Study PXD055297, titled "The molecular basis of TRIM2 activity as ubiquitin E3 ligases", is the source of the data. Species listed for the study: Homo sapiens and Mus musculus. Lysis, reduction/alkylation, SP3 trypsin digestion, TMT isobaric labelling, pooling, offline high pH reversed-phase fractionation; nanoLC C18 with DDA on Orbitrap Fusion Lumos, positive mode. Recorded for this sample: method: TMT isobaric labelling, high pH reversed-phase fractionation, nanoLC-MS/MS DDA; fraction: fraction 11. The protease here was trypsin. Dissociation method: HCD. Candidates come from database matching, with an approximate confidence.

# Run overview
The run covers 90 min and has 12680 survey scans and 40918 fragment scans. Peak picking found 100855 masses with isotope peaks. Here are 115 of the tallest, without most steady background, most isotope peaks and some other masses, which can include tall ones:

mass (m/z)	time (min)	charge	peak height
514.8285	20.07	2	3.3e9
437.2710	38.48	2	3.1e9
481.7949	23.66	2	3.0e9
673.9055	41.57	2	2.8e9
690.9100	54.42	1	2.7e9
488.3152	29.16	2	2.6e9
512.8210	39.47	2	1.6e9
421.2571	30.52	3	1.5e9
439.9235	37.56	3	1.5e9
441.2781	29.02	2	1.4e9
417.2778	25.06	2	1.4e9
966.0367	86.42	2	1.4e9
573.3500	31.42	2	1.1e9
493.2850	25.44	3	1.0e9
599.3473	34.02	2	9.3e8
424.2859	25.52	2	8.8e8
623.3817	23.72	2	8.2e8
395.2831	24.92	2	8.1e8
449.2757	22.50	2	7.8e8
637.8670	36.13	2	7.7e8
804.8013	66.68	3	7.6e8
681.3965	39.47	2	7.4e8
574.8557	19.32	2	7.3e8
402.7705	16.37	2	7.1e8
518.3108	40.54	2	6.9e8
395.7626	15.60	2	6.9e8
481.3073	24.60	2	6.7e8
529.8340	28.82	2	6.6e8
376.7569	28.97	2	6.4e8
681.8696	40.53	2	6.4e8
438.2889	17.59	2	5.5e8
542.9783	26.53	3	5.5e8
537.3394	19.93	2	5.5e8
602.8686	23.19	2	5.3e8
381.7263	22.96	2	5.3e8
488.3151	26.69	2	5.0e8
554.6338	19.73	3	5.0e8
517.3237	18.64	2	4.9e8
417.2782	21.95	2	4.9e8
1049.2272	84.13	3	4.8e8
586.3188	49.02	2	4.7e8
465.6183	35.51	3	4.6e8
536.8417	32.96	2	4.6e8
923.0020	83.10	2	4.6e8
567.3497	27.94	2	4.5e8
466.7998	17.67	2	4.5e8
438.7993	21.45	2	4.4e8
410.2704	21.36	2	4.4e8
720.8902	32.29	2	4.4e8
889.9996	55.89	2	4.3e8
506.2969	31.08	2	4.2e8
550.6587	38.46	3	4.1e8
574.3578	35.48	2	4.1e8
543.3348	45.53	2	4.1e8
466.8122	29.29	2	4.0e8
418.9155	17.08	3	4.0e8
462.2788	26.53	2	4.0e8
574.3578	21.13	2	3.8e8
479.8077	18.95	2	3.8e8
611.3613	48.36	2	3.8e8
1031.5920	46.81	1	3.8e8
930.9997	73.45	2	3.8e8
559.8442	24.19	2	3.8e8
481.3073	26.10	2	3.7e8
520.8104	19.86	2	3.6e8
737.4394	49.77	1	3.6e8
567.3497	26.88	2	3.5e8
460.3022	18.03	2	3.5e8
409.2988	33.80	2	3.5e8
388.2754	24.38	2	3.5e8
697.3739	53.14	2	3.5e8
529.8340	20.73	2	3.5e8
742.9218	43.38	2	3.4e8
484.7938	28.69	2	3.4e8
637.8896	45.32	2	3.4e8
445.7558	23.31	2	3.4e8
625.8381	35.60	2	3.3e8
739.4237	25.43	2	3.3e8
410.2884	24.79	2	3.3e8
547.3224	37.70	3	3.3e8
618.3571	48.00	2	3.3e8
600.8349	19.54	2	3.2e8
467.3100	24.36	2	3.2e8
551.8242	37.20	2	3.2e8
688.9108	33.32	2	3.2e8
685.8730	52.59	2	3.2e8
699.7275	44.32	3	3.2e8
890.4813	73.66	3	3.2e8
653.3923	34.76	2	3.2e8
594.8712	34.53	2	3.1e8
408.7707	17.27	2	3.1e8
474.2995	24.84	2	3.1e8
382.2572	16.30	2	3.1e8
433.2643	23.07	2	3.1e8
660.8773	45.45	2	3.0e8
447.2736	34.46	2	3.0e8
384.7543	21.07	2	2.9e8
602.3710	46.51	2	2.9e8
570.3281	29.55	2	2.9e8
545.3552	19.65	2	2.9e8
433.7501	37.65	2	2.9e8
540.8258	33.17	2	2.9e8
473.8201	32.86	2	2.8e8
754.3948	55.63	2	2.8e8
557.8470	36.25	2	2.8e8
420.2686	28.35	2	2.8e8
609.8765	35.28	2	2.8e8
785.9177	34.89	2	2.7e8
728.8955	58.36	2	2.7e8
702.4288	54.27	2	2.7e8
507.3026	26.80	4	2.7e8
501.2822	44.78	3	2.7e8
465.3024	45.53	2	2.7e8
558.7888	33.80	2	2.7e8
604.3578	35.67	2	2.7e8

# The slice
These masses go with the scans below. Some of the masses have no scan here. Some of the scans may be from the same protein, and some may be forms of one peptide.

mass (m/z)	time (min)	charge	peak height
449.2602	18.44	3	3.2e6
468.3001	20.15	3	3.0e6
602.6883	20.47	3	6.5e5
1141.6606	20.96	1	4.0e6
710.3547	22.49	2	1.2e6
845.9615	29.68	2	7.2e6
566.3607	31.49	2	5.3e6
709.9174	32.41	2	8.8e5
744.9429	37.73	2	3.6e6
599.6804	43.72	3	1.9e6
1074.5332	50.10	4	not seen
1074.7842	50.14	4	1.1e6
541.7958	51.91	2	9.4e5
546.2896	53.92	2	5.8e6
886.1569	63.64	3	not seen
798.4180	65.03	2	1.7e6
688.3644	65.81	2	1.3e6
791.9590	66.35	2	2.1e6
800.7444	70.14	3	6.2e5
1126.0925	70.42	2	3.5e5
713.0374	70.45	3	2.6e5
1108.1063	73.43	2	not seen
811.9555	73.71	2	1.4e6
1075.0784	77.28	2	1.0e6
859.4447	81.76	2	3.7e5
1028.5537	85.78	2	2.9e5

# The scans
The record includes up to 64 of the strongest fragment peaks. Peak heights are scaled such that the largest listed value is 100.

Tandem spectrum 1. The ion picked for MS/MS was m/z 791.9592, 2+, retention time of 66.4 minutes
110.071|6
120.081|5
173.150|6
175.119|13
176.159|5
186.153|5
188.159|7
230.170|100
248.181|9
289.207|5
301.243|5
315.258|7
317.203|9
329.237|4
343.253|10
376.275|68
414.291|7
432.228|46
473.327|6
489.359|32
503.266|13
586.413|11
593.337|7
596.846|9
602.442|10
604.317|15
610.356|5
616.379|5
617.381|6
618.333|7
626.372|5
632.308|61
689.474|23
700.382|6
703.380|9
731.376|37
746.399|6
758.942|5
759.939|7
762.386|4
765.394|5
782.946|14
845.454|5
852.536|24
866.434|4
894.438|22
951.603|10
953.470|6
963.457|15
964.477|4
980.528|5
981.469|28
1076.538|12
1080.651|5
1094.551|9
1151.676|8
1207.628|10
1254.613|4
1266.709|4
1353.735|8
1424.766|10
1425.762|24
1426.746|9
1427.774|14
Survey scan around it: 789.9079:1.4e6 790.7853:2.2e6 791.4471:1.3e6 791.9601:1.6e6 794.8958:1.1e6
Ranking:
- [TMT6plex]-SDAEVYSIIK[TMT6plex], 0.99
Ion assignments: intact tag 230.17, y1 376.28, b4 632.31, b2 432.23, b5 731.38, y2 489.36, b7 981.47, y5 852.54, y4 689.47, b6 894.44, b7-H2O 963.46, precursor-H2O 2+ 782.95, b3 503.27, b8-H2O 1076.54, y3 602.44, b9 1207.63, y6 951.60, a5 703.38, b1 317.20, b8 1094.55, y8 1151.68, a7 953.47, a1 289.21, y7 1080.65, y9 1266.71

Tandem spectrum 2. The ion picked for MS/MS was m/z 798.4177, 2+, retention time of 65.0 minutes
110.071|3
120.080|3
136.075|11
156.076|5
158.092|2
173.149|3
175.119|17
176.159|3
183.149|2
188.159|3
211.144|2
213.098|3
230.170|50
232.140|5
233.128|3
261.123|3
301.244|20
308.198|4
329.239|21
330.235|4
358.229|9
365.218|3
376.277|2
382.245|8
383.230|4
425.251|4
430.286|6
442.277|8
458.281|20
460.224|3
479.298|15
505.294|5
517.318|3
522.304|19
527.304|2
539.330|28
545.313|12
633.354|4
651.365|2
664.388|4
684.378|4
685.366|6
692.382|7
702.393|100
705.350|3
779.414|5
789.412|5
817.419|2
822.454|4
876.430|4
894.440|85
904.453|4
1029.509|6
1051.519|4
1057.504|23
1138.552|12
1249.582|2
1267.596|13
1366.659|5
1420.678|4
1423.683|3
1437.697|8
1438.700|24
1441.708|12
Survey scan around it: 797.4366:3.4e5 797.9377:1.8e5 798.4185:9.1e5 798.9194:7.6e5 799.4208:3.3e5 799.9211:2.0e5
Ranking:
- [TMT6plex]-VESFSDYPPLGR, 0.99
Ion assignments: y6 702.39, b6 894.44, intact tag 230.17, y5 539.33, b7 1057.50, b1 329.24, b2 458.28, a1 301.24, y5-NH3 522.30, y1 175.12, y11 1267.60, b3 545.31, y10 1138.55, immonium Y 136.08, y4 442.28, b4 692.38, a7 1029.51, a2 430.29, y6-NH3 685.37, b5 779.41, precursor-H2O 2+ 789.41, y2 232.14, y4-NH3 425.25, int(PPL) 308.20, y9 1051.52, b6-H2O 876.43, y8 904.45, a4 664.39, a3 517.32, int(PPLG) 365.22, int(YP-CO) 233.13, int(YP) 261.12, immonium F 120.08, y11-H2O 1249.58, int(PL) 211.14, y1-NH3 158.09, y7 817.42, int(PL-CO) 183.15, b3-H2O 527.30

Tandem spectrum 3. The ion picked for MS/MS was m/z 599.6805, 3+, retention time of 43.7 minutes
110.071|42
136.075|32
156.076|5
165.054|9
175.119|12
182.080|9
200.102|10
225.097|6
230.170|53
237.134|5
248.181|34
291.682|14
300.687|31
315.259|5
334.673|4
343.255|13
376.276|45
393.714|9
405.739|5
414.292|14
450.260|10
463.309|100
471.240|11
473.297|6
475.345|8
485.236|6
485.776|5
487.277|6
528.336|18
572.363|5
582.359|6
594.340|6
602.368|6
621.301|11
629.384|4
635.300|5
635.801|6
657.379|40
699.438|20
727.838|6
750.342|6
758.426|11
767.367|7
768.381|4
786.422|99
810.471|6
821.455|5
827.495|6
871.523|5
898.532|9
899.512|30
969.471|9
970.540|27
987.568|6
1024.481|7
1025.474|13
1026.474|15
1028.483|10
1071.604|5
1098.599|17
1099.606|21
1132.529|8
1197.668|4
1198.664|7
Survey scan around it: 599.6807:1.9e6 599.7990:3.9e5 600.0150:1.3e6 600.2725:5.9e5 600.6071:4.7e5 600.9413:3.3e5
Ranking:
- [TMT6plex]-LANEEIAQVHSK[TMT6plex], 0.99
Ion assignments: y2 463.31, b5 786.42, intact tag 230.17, y1 376.28, immonium H 110.07, b4 657.38, y3 2+ 300.69, b6 899.51, b7 970.54, b8 13C 1099.61, y4 699.44, b3 528.34, b8 1098.60, y3-H2O 2+ 291.68, b2 414.29, b1 343.26, a5 758.43, int(AQ) 200.10, y6 898.53, y3-H2O 582.36, int(HS) 225.10, y5 827.50, y5-NH3 810.47, a1 315.26, int(VH) 237.13, y5-NH3 2+ 405.74, a4 629.38, b9 1197.67

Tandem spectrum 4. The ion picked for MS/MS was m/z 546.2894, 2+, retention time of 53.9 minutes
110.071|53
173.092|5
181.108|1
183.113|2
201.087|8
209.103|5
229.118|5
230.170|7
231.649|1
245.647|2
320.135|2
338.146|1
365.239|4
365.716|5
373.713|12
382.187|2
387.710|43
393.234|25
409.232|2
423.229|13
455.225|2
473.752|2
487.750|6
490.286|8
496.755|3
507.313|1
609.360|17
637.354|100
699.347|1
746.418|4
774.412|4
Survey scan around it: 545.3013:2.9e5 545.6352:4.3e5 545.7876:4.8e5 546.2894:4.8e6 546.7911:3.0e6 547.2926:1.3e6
Ranking:
- [TMT6plex]-YPFHAEV, 0.98
Ion assignments: b3 637.35, immonium H 110.07, b4 2+ 387.71, b1 393.23, a3 609.36, b5 2+ 423.23, b2 490.29, int(AE) 201.09, intact tag 230.17, b6 2+ 487.75, int(AE-CO) 173.09, int(HA) 209.10, y2-H2O 229.12, a4 746.42, b4 774.41, a1 365.24, y4 455.23, int(HAE-H2O) 320.14, int(PFH) 382.19, int(HAE) 338.15, int(HA-CO) 181.11, y6 699.35

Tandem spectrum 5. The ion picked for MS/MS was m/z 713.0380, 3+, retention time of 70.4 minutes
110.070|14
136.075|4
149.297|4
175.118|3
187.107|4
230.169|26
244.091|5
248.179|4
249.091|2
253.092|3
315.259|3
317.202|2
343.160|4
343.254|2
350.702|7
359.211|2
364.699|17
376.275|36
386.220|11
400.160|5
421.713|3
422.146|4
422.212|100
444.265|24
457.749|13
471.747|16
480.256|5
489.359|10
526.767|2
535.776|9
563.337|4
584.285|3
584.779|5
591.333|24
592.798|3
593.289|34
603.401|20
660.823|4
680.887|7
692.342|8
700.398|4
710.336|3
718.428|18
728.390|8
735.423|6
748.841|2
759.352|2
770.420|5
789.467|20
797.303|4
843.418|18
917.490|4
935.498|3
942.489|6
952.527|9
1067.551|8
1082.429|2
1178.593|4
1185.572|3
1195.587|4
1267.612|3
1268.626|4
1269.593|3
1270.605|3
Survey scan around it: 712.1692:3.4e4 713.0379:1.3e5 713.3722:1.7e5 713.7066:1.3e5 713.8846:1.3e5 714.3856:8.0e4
Ranking:
- [TMT6plex]-VDFHDVQDYADNIK[TMT6plex], 0.99
Ion assignments: b5 2+ 422.21, y1 376.28, b8 2+ 593.29, intact tag 230.17, b2 444.27, b3 591.33, y5 789.47, y3 603.40, y4 718.43, b5 843.42, b4 2+ 364.70, b6 2+ 471.75, immonium H 110.07, y2 489.36, y6 952.53, b7 2+ 535.78, b4 728.39, y7 1067.55, b6 942.49, int(QD) 244.09, int(DFH) 400.16, b8-NH3 2+ 584.78, y8-NH3 1178.59, int(DVQ) 343.16, a4 700.40, immonium Y 136.08, a3 563.34, b8-H2O 2+ 584.29, b8 1185.57, b10 2+ 710.34, y6-NH3 935.50, int(HD) 253.09, b7-H2O 2+ 526.77

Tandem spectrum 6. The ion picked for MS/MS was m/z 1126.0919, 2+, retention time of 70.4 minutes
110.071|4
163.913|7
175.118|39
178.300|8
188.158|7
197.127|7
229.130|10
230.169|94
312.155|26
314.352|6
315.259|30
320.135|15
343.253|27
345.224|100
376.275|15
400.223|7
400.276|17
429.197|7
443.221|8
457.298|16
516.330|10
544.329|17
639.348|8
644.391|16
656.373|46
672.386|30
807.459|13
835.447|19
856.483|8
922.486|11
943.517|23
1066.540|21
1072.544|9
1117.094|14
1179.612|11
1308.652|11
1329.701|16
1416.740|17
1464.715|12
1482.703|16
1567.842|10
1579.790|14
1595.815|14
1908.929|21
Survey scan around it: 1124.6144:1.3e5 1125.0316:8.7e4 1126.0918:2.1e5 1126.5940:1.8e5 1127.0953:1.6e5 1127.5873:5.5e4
Ranking:
- [TMT6plex]-LGGSQYSGSLESSIPVDVAR, 0.99
Ion assignments: y3 345.22, intact tag 230.17, y6 656.37, y1 175.12, a1 315.26, b5 672.39, b1 343.25, int(PVD) 312.16, y9 943.52, y19 1908.93, b9 1066.54, b6 835.45, y14 1416.74, b4 544.33, b2 400.28, b13 1482.70, b3 457.30, y13 1329.70, a5 644.39, precursor-H2O 2+ 1117.09, y15 1579.79, b14 1595.82, a6 807.46, b13-H2O 1464.72, b11 1308.65, b10 1179.61, b7 922.49, a4 516.33, y2-NH3 229.13, y10 1072.54, y8 856.48, y4-NH3 443.22, y6-NH3 639.35, int(PV) 197.13

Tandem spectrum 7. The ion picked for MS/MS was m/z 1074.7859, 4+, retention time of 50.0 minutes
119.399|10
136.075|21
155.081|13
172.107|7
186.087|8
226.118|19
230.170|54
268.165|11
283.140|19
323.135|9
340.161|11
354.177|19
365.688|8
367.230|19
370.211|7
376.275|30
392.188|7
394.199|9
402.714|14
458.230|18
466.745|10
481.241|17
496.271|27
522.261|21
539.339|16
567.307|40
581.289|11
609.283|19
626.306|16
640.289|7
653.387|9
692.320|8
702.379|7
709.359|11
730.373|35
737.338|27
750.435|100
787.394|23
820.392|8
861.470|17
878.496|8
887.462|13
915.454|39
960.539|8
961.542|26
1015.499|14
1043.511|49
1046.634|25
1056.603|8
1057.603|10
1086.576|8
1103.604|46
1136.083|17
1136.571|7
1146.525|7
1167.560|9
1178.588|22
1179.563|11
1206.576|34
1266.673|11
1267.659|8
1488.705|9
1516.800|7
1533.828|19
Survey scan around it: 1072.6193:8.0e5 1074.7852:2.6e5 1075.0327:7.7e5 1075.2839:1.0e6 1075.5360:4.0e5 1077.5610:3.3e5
Ranking:
- [TMT6plex]-HEAYGQQYPGQGPPTGQPPYGGHQPGLYPQQPNYK[TMT6plex] via the M+1 peak, 0.95
Ion assignments: y4 750.44, intact tag 230.17, b7 1043.51, y7 1103.60, b3 567.31, b6 915.45, b4 730.37, b8 1206.58, y1 376.28, b2 496.27, b5 787.39, a8 1178.59, b7 2+ 522.26, immonium Y 136.08, int(QP) 226.12, int(PQQ) 354.18, int(PGQ) 283.14, b1 367.23, y11 1533.83, b6 2+ 458.23, int(PPTGQ) 481.24, y5-NH3 861.47, y2 539.34, int(PG) 155.08, a6 887.46, y8 1266.67, int(QPN) 340.16, int(PGL) 268.17, b5 2+ 394.20, b11 1488.71, y3 653.39, y5 878.50, b4 2+ 365.69, y7-NH3 1086.58, int(GQ) 186.09, a4 702.38, y11-NH3 1516.80, int(PYGGHQ) 640.29

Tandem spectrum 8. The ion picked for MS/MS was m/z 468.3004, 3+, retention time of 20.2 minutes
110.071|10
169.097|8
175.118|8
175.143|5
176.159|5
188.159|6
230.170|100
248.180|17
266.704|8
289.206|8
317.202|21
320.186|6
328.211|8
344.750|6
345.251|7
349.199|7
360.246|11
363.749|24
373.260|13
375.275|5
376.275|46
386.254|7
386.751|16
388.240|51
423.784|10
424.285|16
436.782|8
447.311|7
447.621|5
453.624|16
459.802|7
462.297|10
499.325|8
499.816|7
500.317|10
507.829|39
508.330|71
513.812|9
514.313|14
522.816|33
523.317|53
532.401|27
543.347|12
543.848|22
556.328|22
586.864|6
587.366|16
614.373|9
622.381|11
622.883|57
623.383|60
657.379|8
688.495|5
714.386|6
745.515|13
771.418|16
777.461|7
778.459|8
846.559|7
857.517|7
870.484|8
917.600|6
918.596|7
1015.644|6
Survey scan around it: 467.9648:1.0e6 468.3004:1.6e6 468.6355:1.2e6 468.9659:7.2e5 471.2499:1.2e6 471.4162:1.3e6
Ranking:
- [TMT6plex]-SPATAK[TMT6plex]RGR via the M+1 peak, 0.35
Ion assignments: intact tag 230.17, b6 2+ 13C 508.33, y3 388.24, b6 2+ 507.83, y8 2+ 13C 543.85, b1 317.20, y4 2+ 373.26, y8 2+ 543.35, b8 2+ 614.37, y1 175.12, a1 289.21, b5 657.38, a2 386.25, y6 13C 918.60, y6 917.60

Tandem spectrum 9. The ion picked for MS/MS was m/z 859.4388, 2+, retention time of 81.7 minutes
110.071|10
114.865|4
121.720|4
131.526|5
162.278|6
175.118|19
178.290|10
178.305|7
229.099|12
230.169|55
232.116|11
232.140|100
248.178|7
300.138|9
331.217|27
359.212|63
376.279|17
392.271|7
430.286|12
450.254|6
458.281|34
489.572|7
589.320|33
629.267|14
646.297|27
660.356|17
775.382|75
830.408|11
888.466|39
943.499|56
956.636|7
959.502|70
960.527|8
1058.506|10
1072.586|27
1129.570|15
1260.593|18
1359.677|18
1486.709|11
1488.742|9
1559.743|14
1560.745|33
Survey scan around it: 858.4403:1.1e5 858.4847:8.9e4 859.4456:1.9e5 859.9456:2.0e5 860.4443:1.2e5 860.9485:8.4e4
Ranking:
- [TMT6plex]-EVMADLALPMADGR, 0.90
Ion assignments: y2 232.14, b5 775.38, b7 959.50, b1 359.21, y9 943.50, intact tag 230.17, b6 888.47, b2 458.28, b3 589.32, y6 646.30, b8 1072.59, a1 331.22, y1 175.12, y13 1359.68, y12 1260.59, b4 660.36, y11 1129.57, y6-NH3 629.27, a2 430.29, int(PM) 229.10, y8 830.41, int(PMA) 300.14

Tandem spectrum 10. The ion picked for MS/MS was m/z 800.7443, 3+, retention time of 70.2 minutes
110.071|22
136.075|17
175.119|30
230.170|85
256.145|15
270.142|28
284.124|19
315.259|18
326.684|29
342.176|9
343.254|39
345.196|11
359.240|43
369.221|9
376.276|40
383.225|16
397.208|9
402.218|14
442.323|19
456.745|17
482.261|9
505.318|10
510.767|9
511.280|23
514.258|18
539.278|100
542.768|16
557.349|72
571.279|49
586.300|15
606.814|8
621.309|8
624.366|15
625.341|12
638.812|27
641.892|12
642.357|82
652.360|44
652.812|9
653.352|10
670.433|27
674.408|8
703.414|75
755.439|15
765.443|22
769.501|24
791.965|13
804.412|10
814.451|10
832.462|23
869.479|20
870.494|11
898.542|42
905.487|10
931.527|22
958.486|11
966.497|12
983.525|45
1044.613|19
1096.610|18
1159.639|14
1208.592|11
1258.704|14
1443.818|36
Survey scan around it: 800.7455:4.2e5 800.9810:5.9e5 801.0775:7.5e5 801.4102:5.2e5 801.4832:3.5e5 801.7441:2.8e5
Ranking:
- [TMT6plex]-DGHLLM[Oxidation]DGGYINNLPADIAR, 0.99
Ion assignments: b3 539.28, intact tag 230.17, y6 642.36, b9 2+ 571.28, y9 983.53, b4 652.36, y3 359.24, y1 175.12, b4 2+ 326.68, b3 2+ 270.14, a3 511.28, immonium H 110.07, b5 765.44, y8 869.48, int(PAD) 284.12, y10 1096.61, b7 2+ 514.26, immonium Y 136.08, b6 2+ 456.75, b8 2+ 542.77, b5 2+ 383.23, a4 624.37, y7 755.44, b2 402.22, y9-NH3 966.50, b1 345.20, int(LPAD) 397.21, b10 2+ 652.81, y7-H2O 2+ 369.22, int(INN) 342.18

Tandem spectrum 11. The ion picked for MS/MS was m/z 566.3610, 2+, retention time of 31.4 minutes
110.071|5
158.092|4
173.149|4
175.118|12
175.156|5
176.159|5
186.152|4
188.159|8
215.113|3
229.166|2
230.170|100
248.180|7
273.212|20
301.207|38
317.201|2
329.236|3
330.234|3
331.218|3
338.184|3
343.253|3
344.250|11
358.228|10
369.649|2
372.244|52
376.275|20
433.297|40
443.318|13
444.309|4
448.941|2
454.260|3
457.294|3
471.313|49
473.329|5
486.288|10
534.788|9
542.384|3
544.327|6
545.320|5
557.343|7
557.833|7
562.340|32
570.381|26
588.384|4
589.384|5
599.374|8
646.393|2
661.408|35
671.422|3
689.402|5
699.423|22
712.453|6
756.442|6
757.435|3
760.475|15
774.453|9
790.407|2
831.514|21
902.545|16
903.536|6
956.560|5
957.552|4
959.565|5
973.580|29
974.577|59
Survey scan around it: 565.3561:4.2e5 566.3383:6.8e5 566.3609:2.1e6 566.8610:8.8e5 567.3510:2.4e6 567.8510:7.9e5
Ranking:
- [TMT6plex]-AAVVEGK[TMT6plex], 0.99
Ion assignments: intact tag 230.17, b2 372.24, b3 471.31, y2 433.30, b1 301.21, y4 661.41, y3 562.34, b4 570.38, b5 699.42, y6 831.51, a1 273.21, y1 376.28, y5 760.48, a3 443.32, a2 344.25, b6 756.44, y3-H2O 544.33, a4 542.38

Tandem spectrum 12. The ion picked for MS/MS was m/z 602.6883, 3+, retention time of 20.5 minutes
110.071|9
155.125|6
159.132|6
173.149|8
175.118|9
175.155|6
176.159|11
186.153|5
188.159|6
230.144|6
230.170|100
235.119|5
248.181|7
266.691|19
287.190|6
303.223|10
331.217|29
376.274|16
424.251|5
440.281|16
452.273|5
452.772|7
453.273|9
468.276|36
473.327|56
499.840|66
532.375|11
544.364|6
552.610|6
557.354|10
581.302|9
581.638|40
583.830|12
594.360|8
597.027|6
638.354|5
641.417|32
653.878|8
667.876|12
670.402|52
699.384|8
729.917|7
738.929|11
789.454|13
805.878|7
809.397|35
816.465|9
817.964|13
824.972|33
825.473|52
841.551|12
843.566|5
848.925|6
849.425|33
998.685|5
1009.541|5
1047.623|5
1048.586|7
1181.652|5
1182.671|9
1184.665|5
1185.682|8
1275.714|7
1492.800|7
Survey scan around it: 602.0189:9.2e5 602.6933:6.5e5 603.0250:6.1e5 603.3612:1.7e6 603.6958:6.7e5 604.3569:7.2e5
Ranking: none found

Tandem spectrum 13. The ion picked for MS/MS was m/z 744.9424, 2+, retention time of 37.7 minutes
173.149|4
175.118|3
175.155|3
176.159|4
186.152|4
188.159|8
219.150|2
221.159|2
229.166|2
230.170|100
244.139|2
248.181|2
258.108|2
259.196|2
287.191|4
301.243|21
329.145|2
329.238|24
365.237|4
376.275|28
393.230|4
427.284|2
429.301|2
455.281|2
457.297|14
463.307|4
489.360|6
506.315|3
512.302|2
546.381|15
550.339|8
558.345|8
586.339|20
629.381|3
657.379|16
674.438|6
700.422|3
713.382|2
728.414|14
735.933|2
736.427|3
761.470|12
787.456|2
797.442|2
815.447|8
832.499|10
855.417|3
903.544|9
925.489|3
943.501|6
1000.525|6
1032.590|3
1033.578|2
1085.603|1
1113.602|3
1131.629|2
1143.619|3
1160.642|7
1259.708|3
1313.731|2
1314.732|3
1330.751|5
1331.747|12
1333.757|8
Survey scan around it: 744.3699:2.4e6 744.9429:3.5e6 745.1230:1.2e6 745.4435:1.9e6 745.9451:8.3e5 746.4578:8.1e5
Ranking:
- [TMT6plex]-VQEAASQGLK[TMT6plex], 0.99
Ion assignments: intact tag 230.17, y1 376.28, b1 329.24, a1 301.24, b3 586.34, b4 657.38, y3 546.38, b2 457.30, b5 728.41, y5 761.47, y7 903.54, a3 558.35, b6 815.45, y9 1160.64, b8 1000.53, b7 943.50, y4 674.44, y2 489.36, y8 1032.59, a4 629.38, precursor-NH3 2+ 736.43, y9-NH3 1143.62, a5 700.42, b7-H2O 925.49, b9 1113.60, a2 429.30, int(QE) 258.11, int(QEA) 329.15, precursor-H2O 2+ 735.93

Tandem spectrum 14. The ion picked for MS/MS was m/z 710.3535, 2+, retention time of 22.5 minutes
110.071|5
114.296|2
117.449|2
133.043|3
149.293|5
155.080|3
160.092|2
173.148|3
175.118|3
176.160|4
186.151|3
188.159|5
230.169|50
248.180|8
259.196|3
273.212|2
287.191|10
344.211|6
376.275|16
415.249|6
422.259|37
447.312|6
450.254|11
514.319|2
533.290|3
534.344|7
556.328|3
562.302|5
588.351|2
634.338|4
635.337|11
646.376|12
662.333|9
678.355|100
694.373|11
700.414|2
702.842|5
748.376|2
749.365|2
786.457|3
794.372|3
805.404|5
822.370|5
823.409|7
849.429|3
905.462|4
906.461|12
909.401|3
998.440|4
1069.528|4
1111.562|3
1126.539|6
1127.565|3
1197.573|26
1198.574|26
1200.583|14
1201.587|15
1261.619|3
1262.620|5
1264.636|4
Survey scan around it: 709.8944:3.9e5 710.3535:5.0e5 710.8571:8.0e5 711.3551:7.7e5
Ranking:
- [TMT6plex]-GYM[Oxidation]EC[Carbamidomethyl]SAK[TMT6plex], 0.99
Ion assignments: precursor-CH4SO 2+ 678.36, intact tag 230.17, a2 422.26, y1 376.28, b2 450.25, y4 694.37, b1 287.19, b4-CH4SO 662.33, y5 823.41, y3 534.34, y2 447.31, y5-H2O 805.40, immonium C(cam) 133.04, a1 259.20, b3-CH4SO 533.29

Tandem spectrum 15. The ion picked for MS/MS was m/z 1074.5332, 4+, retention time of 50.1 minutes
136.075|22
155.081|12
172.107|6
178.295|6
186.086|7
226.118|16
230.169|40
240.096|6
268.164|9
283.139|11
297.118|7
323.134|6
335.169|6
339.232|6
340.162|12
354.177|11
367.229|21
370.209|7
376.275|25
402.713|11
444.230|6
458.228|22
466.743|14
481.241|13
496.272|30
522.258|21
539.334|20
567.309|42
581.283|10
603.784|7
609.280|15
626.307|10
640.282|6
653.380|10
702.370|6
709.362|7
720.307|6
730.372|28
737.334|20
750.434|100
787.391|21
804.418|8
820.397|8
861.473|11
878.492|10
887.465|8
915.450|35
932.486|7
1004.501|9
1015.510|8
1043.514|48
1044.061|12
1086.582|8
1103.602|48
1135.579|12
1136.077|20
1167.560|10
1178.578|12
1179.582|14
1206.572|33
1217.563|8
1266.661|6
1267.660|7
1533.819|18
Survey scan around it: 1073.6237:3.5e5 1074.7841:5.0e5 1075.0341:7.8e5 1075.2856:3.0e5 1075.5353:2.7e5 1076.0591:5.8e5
Ranking:
- [TMT6plex]-HEAYGQQYPGQGPPTGQPPYGGHQPGLYPQQPNYK[TMT6plex], 0.99
Ion assignments: y4 750.43, b7 1043.51, y7 1103.60, b3 567.31, intact tag 230.17, b6 915.45, b8 1206.57, b2 496.27, b4 730.37, y1 376.28, b6 2+ 458.23, immonium Y 136.08, b7 2+ 522.26, b1 367.23, b5 787.39, y18 2+ 13C 1136.08, y2 539.33, y11 1533.82, int(QP) 226.12, int(PPYGGH) 609.28, a8 13C 1179.58, int(PPTGQ) 481.24, a8 1178.58, int(QPN) 340.16, int(PG) 155.08, y18 2+ 1135.58, int(PGQ) 283.14, int(PQQ) 354.18, y5-NH3 861.47, y3 653.38, y5 878.49, int(PGL) 268.16, y7-NH3 1086.58, a7 1015.51, b8 2+ 603.78, int(GQ) 186.09, y8 13C 1267.66, a1 339.23, y8 1266.66, int(PYGGHQ) 640.28

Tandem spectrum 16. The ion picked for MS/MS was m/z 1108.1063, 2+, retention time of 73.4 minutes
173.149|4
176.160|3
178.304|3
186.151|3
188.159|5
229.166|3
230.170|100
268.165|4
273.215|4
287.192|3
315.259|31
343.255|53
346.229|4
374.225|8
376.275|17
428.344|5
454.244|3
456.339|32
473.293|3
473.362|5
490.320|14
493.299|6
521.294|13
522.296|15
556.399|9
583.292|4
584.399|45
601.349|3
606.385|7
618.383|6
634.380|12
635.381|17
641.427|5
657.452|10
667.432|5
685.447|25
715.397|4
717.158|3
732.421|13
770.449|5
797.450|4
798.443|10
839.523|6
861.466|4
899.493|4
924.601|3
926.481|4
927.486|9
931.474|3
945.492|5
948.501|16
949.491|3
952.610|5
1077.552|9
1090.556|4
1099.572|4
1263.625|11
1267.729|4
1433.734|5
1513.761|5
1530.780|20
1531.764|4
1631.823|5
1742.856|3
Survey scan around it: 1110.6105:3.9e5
Ranking:
- [TMT6plex]-IIQTPGLWESENQNK[TMT6plex], 0.99
Ion assignments: intact tag 230.17, b1 343.26, b3 584.40, b2 456.34, a1 315.26, b4 685.45, y11 1530.78, y1 376.28, y6 948.50, y2 490.32, y4 732.42, y8 1263.63, a4 657.45, a3 556.40, y7 1077.55, b6 839.52, y3 618.38, y11-NH3 1513.76, a2 428.34, b7 952.61, y10 1433.73, y12 1631.82, b4-H2O 667.43, int(PGL) 268.17, int(PGLWE) 583.29, b9 1267.73, y5 861.47, y4-NH3 715.40, y13-NH3 1742.86, y2-NH3 473.29, y3-NH3 601.35, y6-NH3 931.47, int(PGLW) 454.24

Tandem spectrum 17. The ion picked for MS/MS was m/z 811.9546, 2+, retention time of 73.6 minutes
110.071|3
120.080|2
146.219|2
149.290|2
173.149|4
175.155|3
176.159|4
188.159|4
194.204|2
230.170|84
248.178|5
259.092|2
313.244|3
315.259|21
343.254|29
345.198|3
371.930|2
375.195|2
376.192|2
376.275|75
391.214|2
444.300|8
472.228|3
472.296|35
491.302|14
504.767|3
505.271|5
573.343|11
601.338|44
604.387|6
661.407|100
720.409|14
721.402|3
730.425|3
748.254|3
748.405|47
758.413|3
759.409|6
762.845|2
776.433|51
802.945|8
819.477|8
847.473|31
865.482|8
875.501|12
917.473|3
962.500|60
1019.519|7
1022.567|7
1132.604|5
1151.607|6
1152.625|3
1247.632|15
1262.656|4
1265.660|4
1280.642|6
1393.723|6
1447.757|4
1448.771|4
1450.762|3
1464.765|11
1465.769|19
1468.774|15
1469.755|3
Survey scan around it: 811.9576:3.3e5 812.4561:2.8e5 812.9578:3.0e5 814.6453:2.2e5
Ranking:
- [TMT6plex]-LEEFVN[Deamidated]GLDK[TMT6plex], 0.99
Ion assignments: y4 661.41, intact tag 230.17, y1 376.28, b6 962.50, y5 776.43, b4 748.41, b3 601.34, b2 472.30, b5 847.47, b1 343.25, a1 315.26, b9 1247.63, y2 491.30, a4 720.41, y6 875.50, a3 573.34, a5 819.48, a2 444.30, precursor-H2O 2+ 802.95, y7 1022.57, b7 1019.52, y9 1280.64, y8 1151.61, y3 604.39, y5-NH3 759.41, b8 1132.60, int(EE) 259.09, immonium F 120.08

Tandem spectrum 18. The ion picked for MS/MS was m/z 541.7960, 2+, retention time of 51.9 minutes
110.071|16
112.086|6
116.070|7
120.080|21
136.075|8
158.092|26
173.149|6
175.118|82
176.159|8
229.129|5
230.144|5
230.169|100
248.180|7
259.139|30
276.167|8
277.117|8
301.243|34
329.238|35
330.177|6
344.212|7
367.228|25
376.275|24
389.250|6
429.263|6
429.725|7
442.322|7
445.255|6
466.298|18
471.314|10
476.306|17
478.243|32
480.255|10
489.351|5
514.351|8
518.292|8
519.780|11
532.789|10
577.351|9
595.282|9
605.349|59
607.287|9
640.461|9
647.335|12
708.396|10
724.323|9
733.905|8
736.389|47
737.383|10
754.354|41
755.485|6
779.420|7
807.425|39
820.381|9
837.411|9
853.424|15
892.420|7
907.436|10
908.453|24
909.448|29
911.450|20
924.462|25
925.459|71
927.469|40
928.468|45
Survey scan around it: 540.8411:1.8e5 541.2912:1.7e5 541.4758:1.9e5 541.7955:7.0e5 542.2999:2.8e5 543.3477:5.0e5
Ranking:
- [TMT6plex]-VFEMATR, 0.99
Ion assignments: intact tag 230.17, y1 175.12, b3 605.35, b4 736.39, y6 754.35, b5 807.43, b1 329.24, a1 301.24, y4 478.24, y2-NH3 259.14, y1-NH3 158.09, immonium F 120.08, b2 476.31, precursor-H2O 2+ 532.79, a4 708.40, a3 577.35, y5 607.29, int(FE) 277.12, y2 276.17, immonium R-NH3 112.09, y3-NH3 330.18

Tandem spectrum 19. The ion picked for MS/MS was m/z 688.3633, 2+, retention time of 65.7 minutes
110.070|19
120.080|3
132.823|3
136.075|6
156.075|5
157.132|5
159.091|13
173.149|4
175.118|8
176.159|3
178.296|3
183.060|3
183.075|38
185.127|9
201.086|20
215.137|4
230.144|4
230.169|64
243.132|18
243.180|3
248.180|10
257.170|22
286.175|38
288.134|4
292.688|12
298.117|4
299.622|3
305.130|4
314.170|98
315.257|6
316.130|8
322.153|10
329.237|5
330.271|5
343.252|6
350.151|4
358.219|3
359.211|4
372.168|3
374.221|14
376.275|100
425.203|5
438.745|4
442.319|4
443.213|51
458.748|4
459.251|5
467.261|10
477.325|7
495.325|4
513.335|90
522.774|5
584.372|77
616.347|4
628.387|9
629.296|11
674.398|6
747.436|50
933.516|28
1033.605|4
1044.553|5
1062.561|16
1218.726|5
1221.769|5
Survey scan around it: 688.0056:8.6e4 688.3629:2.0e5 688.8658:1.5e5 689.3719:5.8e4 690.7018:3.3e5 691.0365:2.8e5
Ranking:
- [Acetyl]-SALEWYAHK[TMT6plex], 0.99
Ion assignments: y1 376.28, b3 314.17, y2 513.34, y3 584.37, intact tag 230.17, b4 443.21, y4 747.44, b2-H2O 183.08, a3 286.18, y5 933.52, b2 201.09, immonium H 110.07, int(LE) 243.13, y6 1062.56, y4 2+ 374.22, immonium W 159.09, b5 629.30, int(WY-CO) 322.15, y5 2+ 467.26, int(AL) 185.13, int(EW) 316.13, immonium Y 136.08, y6-H2O 1044.55, b4-H2O 425.20, y6-H2O 2+ 522.77, int(EW-CO) 288.13, int(WY) 350.15, int(EW-H2O) 298.12, y5-NH3 2+ 458.75, int(LE-CO) 215.14, y2-H2O 495.33, int(YAH) 372.17

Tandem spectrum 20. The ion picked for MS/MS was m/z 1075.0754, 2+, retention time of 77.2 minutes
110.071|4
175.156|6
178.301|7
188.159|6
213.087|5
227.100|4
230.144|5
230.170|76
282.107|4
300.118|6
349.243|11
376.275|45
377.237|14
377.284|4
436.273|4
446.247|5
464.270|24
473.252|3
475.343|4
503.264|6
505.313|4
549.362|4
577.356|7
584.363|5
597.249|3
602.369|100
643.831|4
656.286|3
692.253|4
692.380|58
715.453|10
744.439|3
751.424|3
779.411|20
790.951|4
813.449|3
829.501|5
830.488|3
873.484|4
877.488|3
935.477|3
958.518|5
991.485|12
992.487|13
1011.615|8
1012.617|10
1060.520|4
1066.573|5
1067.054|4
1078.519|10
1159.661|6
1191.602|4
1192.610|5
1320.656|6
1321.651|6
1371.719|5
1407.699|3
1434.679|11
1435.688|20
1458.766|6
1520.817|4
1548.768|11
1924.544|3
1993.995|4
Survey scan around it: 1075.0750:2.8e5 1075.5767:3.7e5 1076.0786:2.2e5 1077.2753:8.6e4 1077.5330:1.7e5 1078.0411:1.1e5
Ranking:
- [TMT6plex]-FSIDSPDSLENIPEK[TMT6plex], 0.99
Ion assignments: y3 602.37, intact tag 230.17, b4 692.38, y1 376.28, b2 464.27, b5 779.41, b1 377.24, b7 13C 992.49, b7 991.49, b11 1434.68, a1 349.24, b8 1078.52, y4 715.45, b3 577.36, b10 1320.66, b10 13C 1321.65, int(DSP) 300.12, y3-H2O 584.36, y5 829.50, precursor-NH3 2+ 1066.57, b9 13C 1192.61, int(PD) 213.09, y2 505.31, a3 549.36, b9 1191.60, a2 436.27, int(PE) 227.10, b8-H2O 1060.52, int(DSP-H2O) 282.11, int(PDSLEN) 656.29

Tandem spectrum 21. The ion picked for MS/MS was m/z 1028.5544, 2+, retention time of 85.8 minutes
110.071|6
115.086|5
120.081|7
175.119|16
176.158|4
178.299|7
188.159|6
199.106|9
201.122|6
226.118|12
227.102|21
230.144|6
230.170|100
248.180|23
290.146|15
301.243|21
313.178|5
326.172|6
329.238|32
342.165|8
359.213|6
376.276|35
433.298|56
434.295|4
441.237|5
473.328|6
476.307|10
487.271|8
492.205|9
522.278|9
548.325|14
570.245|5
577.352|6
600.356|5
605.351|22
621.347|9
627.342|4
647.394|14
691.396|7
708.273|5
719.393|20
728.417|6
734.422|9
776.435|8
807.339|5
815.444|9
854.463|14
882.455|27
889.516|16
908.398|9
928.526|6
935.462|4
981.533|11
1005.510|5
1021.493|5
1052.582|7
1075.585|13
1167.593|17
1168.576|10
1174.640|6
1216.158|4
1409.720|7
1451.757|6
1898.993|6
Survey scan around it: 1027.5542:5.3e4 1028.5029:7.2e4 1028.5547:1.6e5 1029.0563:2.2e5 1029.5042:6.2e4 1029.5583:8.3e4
Ranking:
- [TMT6plex]-VFENYVADIEVDGK[TMT6plex], 0.99
Ion assignments: intact tag 230.17, y2 433.30, y1 376.28, b1 329.24, b5 882.46, b3 605.35, a1 301.24, b4 719.39, b8 1167.59, y6 889.52, a5 854.46, y4 647.39, y3 548.33, y8 1075.59, b6 981.53, b2 476.31, y5 776.44, a4 691.40, immonium F 120.08, b10 1409.72, y11 1451.76, a3 577.35

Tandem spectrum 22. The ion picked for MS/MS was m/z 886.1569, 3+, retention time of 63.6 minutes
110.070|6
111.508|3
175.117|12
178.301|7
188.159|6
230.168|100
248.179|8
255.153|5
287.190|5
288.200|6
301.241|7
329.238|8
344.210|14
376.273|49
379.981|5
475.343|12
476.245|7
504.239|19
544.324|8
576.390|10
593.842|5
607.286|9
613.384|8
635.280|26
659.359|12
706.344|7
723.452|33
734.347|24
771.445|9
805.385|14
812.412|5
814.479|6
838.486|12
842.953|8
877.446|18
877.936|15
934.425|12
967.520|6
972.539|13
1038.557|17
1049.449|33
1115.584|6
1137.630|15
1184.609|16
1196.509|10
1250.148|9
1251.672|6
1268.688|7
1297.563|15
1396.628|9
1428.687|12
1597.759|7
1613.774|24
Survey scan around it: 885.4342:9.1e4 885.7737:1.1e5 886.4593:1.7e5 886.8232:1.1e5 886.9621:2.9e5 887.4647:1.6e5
Ranking:
- [TMT6plex]-VSQDLDVEK[TMT6plex]PDASPTSLQLR, 0.90
Ion assignments: intact tag 230.17, y11 1184.61, y9 972.54, b4 659.36, y1 175.12, y12 2+ 771.45, b1 329.24, b11 2+ 842.95, b3 544.32, a1 301.24, y2 288.20, b8 1115.58, y7 814.48
Probably co-isolated: [TMT6plex]-NC[Carbamidomethyl]MVAEDFTVK[TMT6plex] (2+), giving y1 376.27, y2 475.34, b2 504.24, y3 576.39, b3 635.28, y4 723.45, b4 734.35, b5 805.39, y5 838.49, b6 934.43, y6 967.52, y7 1038.56, b7 1049.45, y8 1137.63, b9 1297.56, b10 1396.63, y10 1428.69

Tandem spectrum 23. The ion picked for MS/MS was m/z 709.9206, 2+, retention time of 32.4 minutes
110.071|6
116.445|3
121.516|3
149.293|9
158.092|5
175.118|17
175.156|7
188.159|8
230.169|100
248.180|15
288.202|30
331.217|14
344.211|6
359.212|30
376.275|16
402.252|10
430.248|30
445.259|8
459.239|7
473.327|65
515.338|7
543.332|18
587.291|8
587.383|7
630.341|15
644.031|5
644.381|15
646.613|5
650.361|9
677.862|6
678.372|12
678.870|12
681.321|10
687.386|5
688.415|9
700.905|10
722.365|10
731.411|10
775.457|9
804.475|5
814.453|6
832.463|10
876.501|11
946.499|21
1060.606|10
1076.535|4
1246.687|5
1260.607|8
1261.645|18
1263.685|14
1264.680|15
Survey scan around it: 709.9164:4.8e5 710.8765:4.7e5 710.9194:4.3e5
Ranking:
- [TMT6plex]-EALTSTNPK[TMT6plex], 0.90
Ion assignments: intact tag 230.17, y2 473.33, b1 359.21, b2 430.25, b7 946.50, b3 543.33, y1 376.28, b4 644.38, a1 331.22, y6 876.50, y8 1060.61, b5 731.41, precursor-H2O 2+ 700.91, b6 832.46, a2 402.25, y4 688.42, y5 775.46, a3 515.34, b6-H2O 814.45

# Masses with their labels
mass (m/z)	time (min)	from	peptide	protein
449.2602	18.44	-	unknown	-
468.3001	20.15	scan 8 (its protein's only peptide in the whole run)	[TMT6plex]-SPATAK[TMT6plex]RGR via the M+1 peak (only a guess)	SRRM2, if the peptide is right (rests on one peptide)
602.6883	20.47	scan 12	unknown	-
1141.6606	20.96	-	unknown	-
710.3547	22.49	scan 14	[TMT6plex]-GYM[Oxidation]EC[Carbamidomethyl]SAK[TMT6plex]	Rhoa
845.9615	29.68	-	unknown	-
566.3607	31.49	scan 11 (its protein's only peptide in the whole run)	[TMT6plex]-AAVVEGK[TMT6plex]	Clstn1 (rests on one peptide)
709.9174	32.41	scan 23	[TMT6plex]-EALTSTNPK[TMT6plex]	Rprd2 (or a close relative)
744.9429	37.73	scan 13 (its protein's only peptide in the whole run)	[TMT6plex]-VQEAASQGLK[TMT6plex]	Rftn1 (rests on one peptide)
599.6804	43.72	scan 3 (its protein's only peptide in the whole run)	[TMT6plex]-LANEEIAQVHSK[TMT6plex]	Tacc3 (rests on one peptide)
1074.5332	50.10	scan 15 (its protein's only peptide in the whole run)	[TMT6plex]-HEAYGQQYPGQGPPTGQPPYGGHQPGLYPQQPNYK[TMT6plex]	Arid1b (rests on one peptide)
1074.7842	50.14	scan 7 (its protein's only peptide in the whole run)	[TMT6plex]-HEAYGQQYPGQGPPTGQPPYGGHQPGLYPQQPNYK[TMT6plex] via the M+1 peak	Arid1b (rests on one peptide)
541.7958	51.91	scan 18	[TMT6plex]-VFEMATR	Rhoa (or a close relative)
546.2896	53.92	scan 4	[TMT6plex]-YPFHAEV	Akr1b1
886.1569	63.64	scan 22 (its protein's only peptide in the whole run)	[TMT6plex]-VSQDLDVEK[TMT6plex]PDASPTSLQLR	Sash1 (rests on one peptide)
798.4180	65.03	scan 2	[TMT6plex]-VESFSDYPPLGR	Eef1a1 (or a close relative)
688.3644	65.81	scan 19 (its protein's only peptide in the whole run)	[Acetyl]-SALEWYAHK[TMT6plex]	Mblac2 (rests on one peptide)
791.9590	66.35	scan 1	[TMT6plex]-SDAEVYSIIK[TMT6plex]	Shmt1
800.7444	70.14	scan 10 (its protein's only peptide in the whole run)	[TMT6plex]-DGHLLM[Oxidation]DGGYINNLPADIAR	Pnpla6 (rests on one peptide)
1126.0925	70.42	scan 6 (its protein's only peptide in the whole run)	[TMT6plex]-LGGSQYSGSLESSIPVDVAR	Tbc1d10b (rests on one peptide)
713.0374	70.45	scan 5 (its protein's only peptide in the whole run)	[TMT6plex]-VDFHDVQDYADNIK[TMT6plex]	Rab24 (rests on one peptide)
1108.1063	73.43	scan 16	[TMT6plex]-IIQTPGLWESENQNK[TMT6plex]	Rab18
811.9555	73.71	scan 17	[TMT6plex]-LEEFVN[Deamidated]GLDK[TMT6plex]	Rprd2 (or a close relative)
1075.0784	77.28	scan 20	[TMT6plex]-FSIDSPDSLENIPEK[TMT6plex]	Rhoa (or a close relative)
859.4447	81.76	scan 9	[TMT6plex]-EVMADLALPMADGR	Ptgis
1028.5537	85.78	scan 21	[TMT6plex]-VFENYVADIEVDGK[TMT6plex]	Rhoa (or a close relative)

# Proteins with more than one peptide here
- Scans 14, 18, 20 and 21: 4 peptides of Transforming protein RhoA (Rhoa, Q9QUI0). These scans cover residues 38-51, 84-98, 155-162 and 170-176 of its 193 residues. 3 of the peptides could also come from a close relative.
- Scans 17 and 23: 2 peptides of Isoform 2 of Regulation of nuclear pre-mRNA domain-containing protein 2 (Rprd2, Q6NXI6-2). These scans cover residues 143-151 and 224-233 of its 1425 residues. Each could also come from a close relative.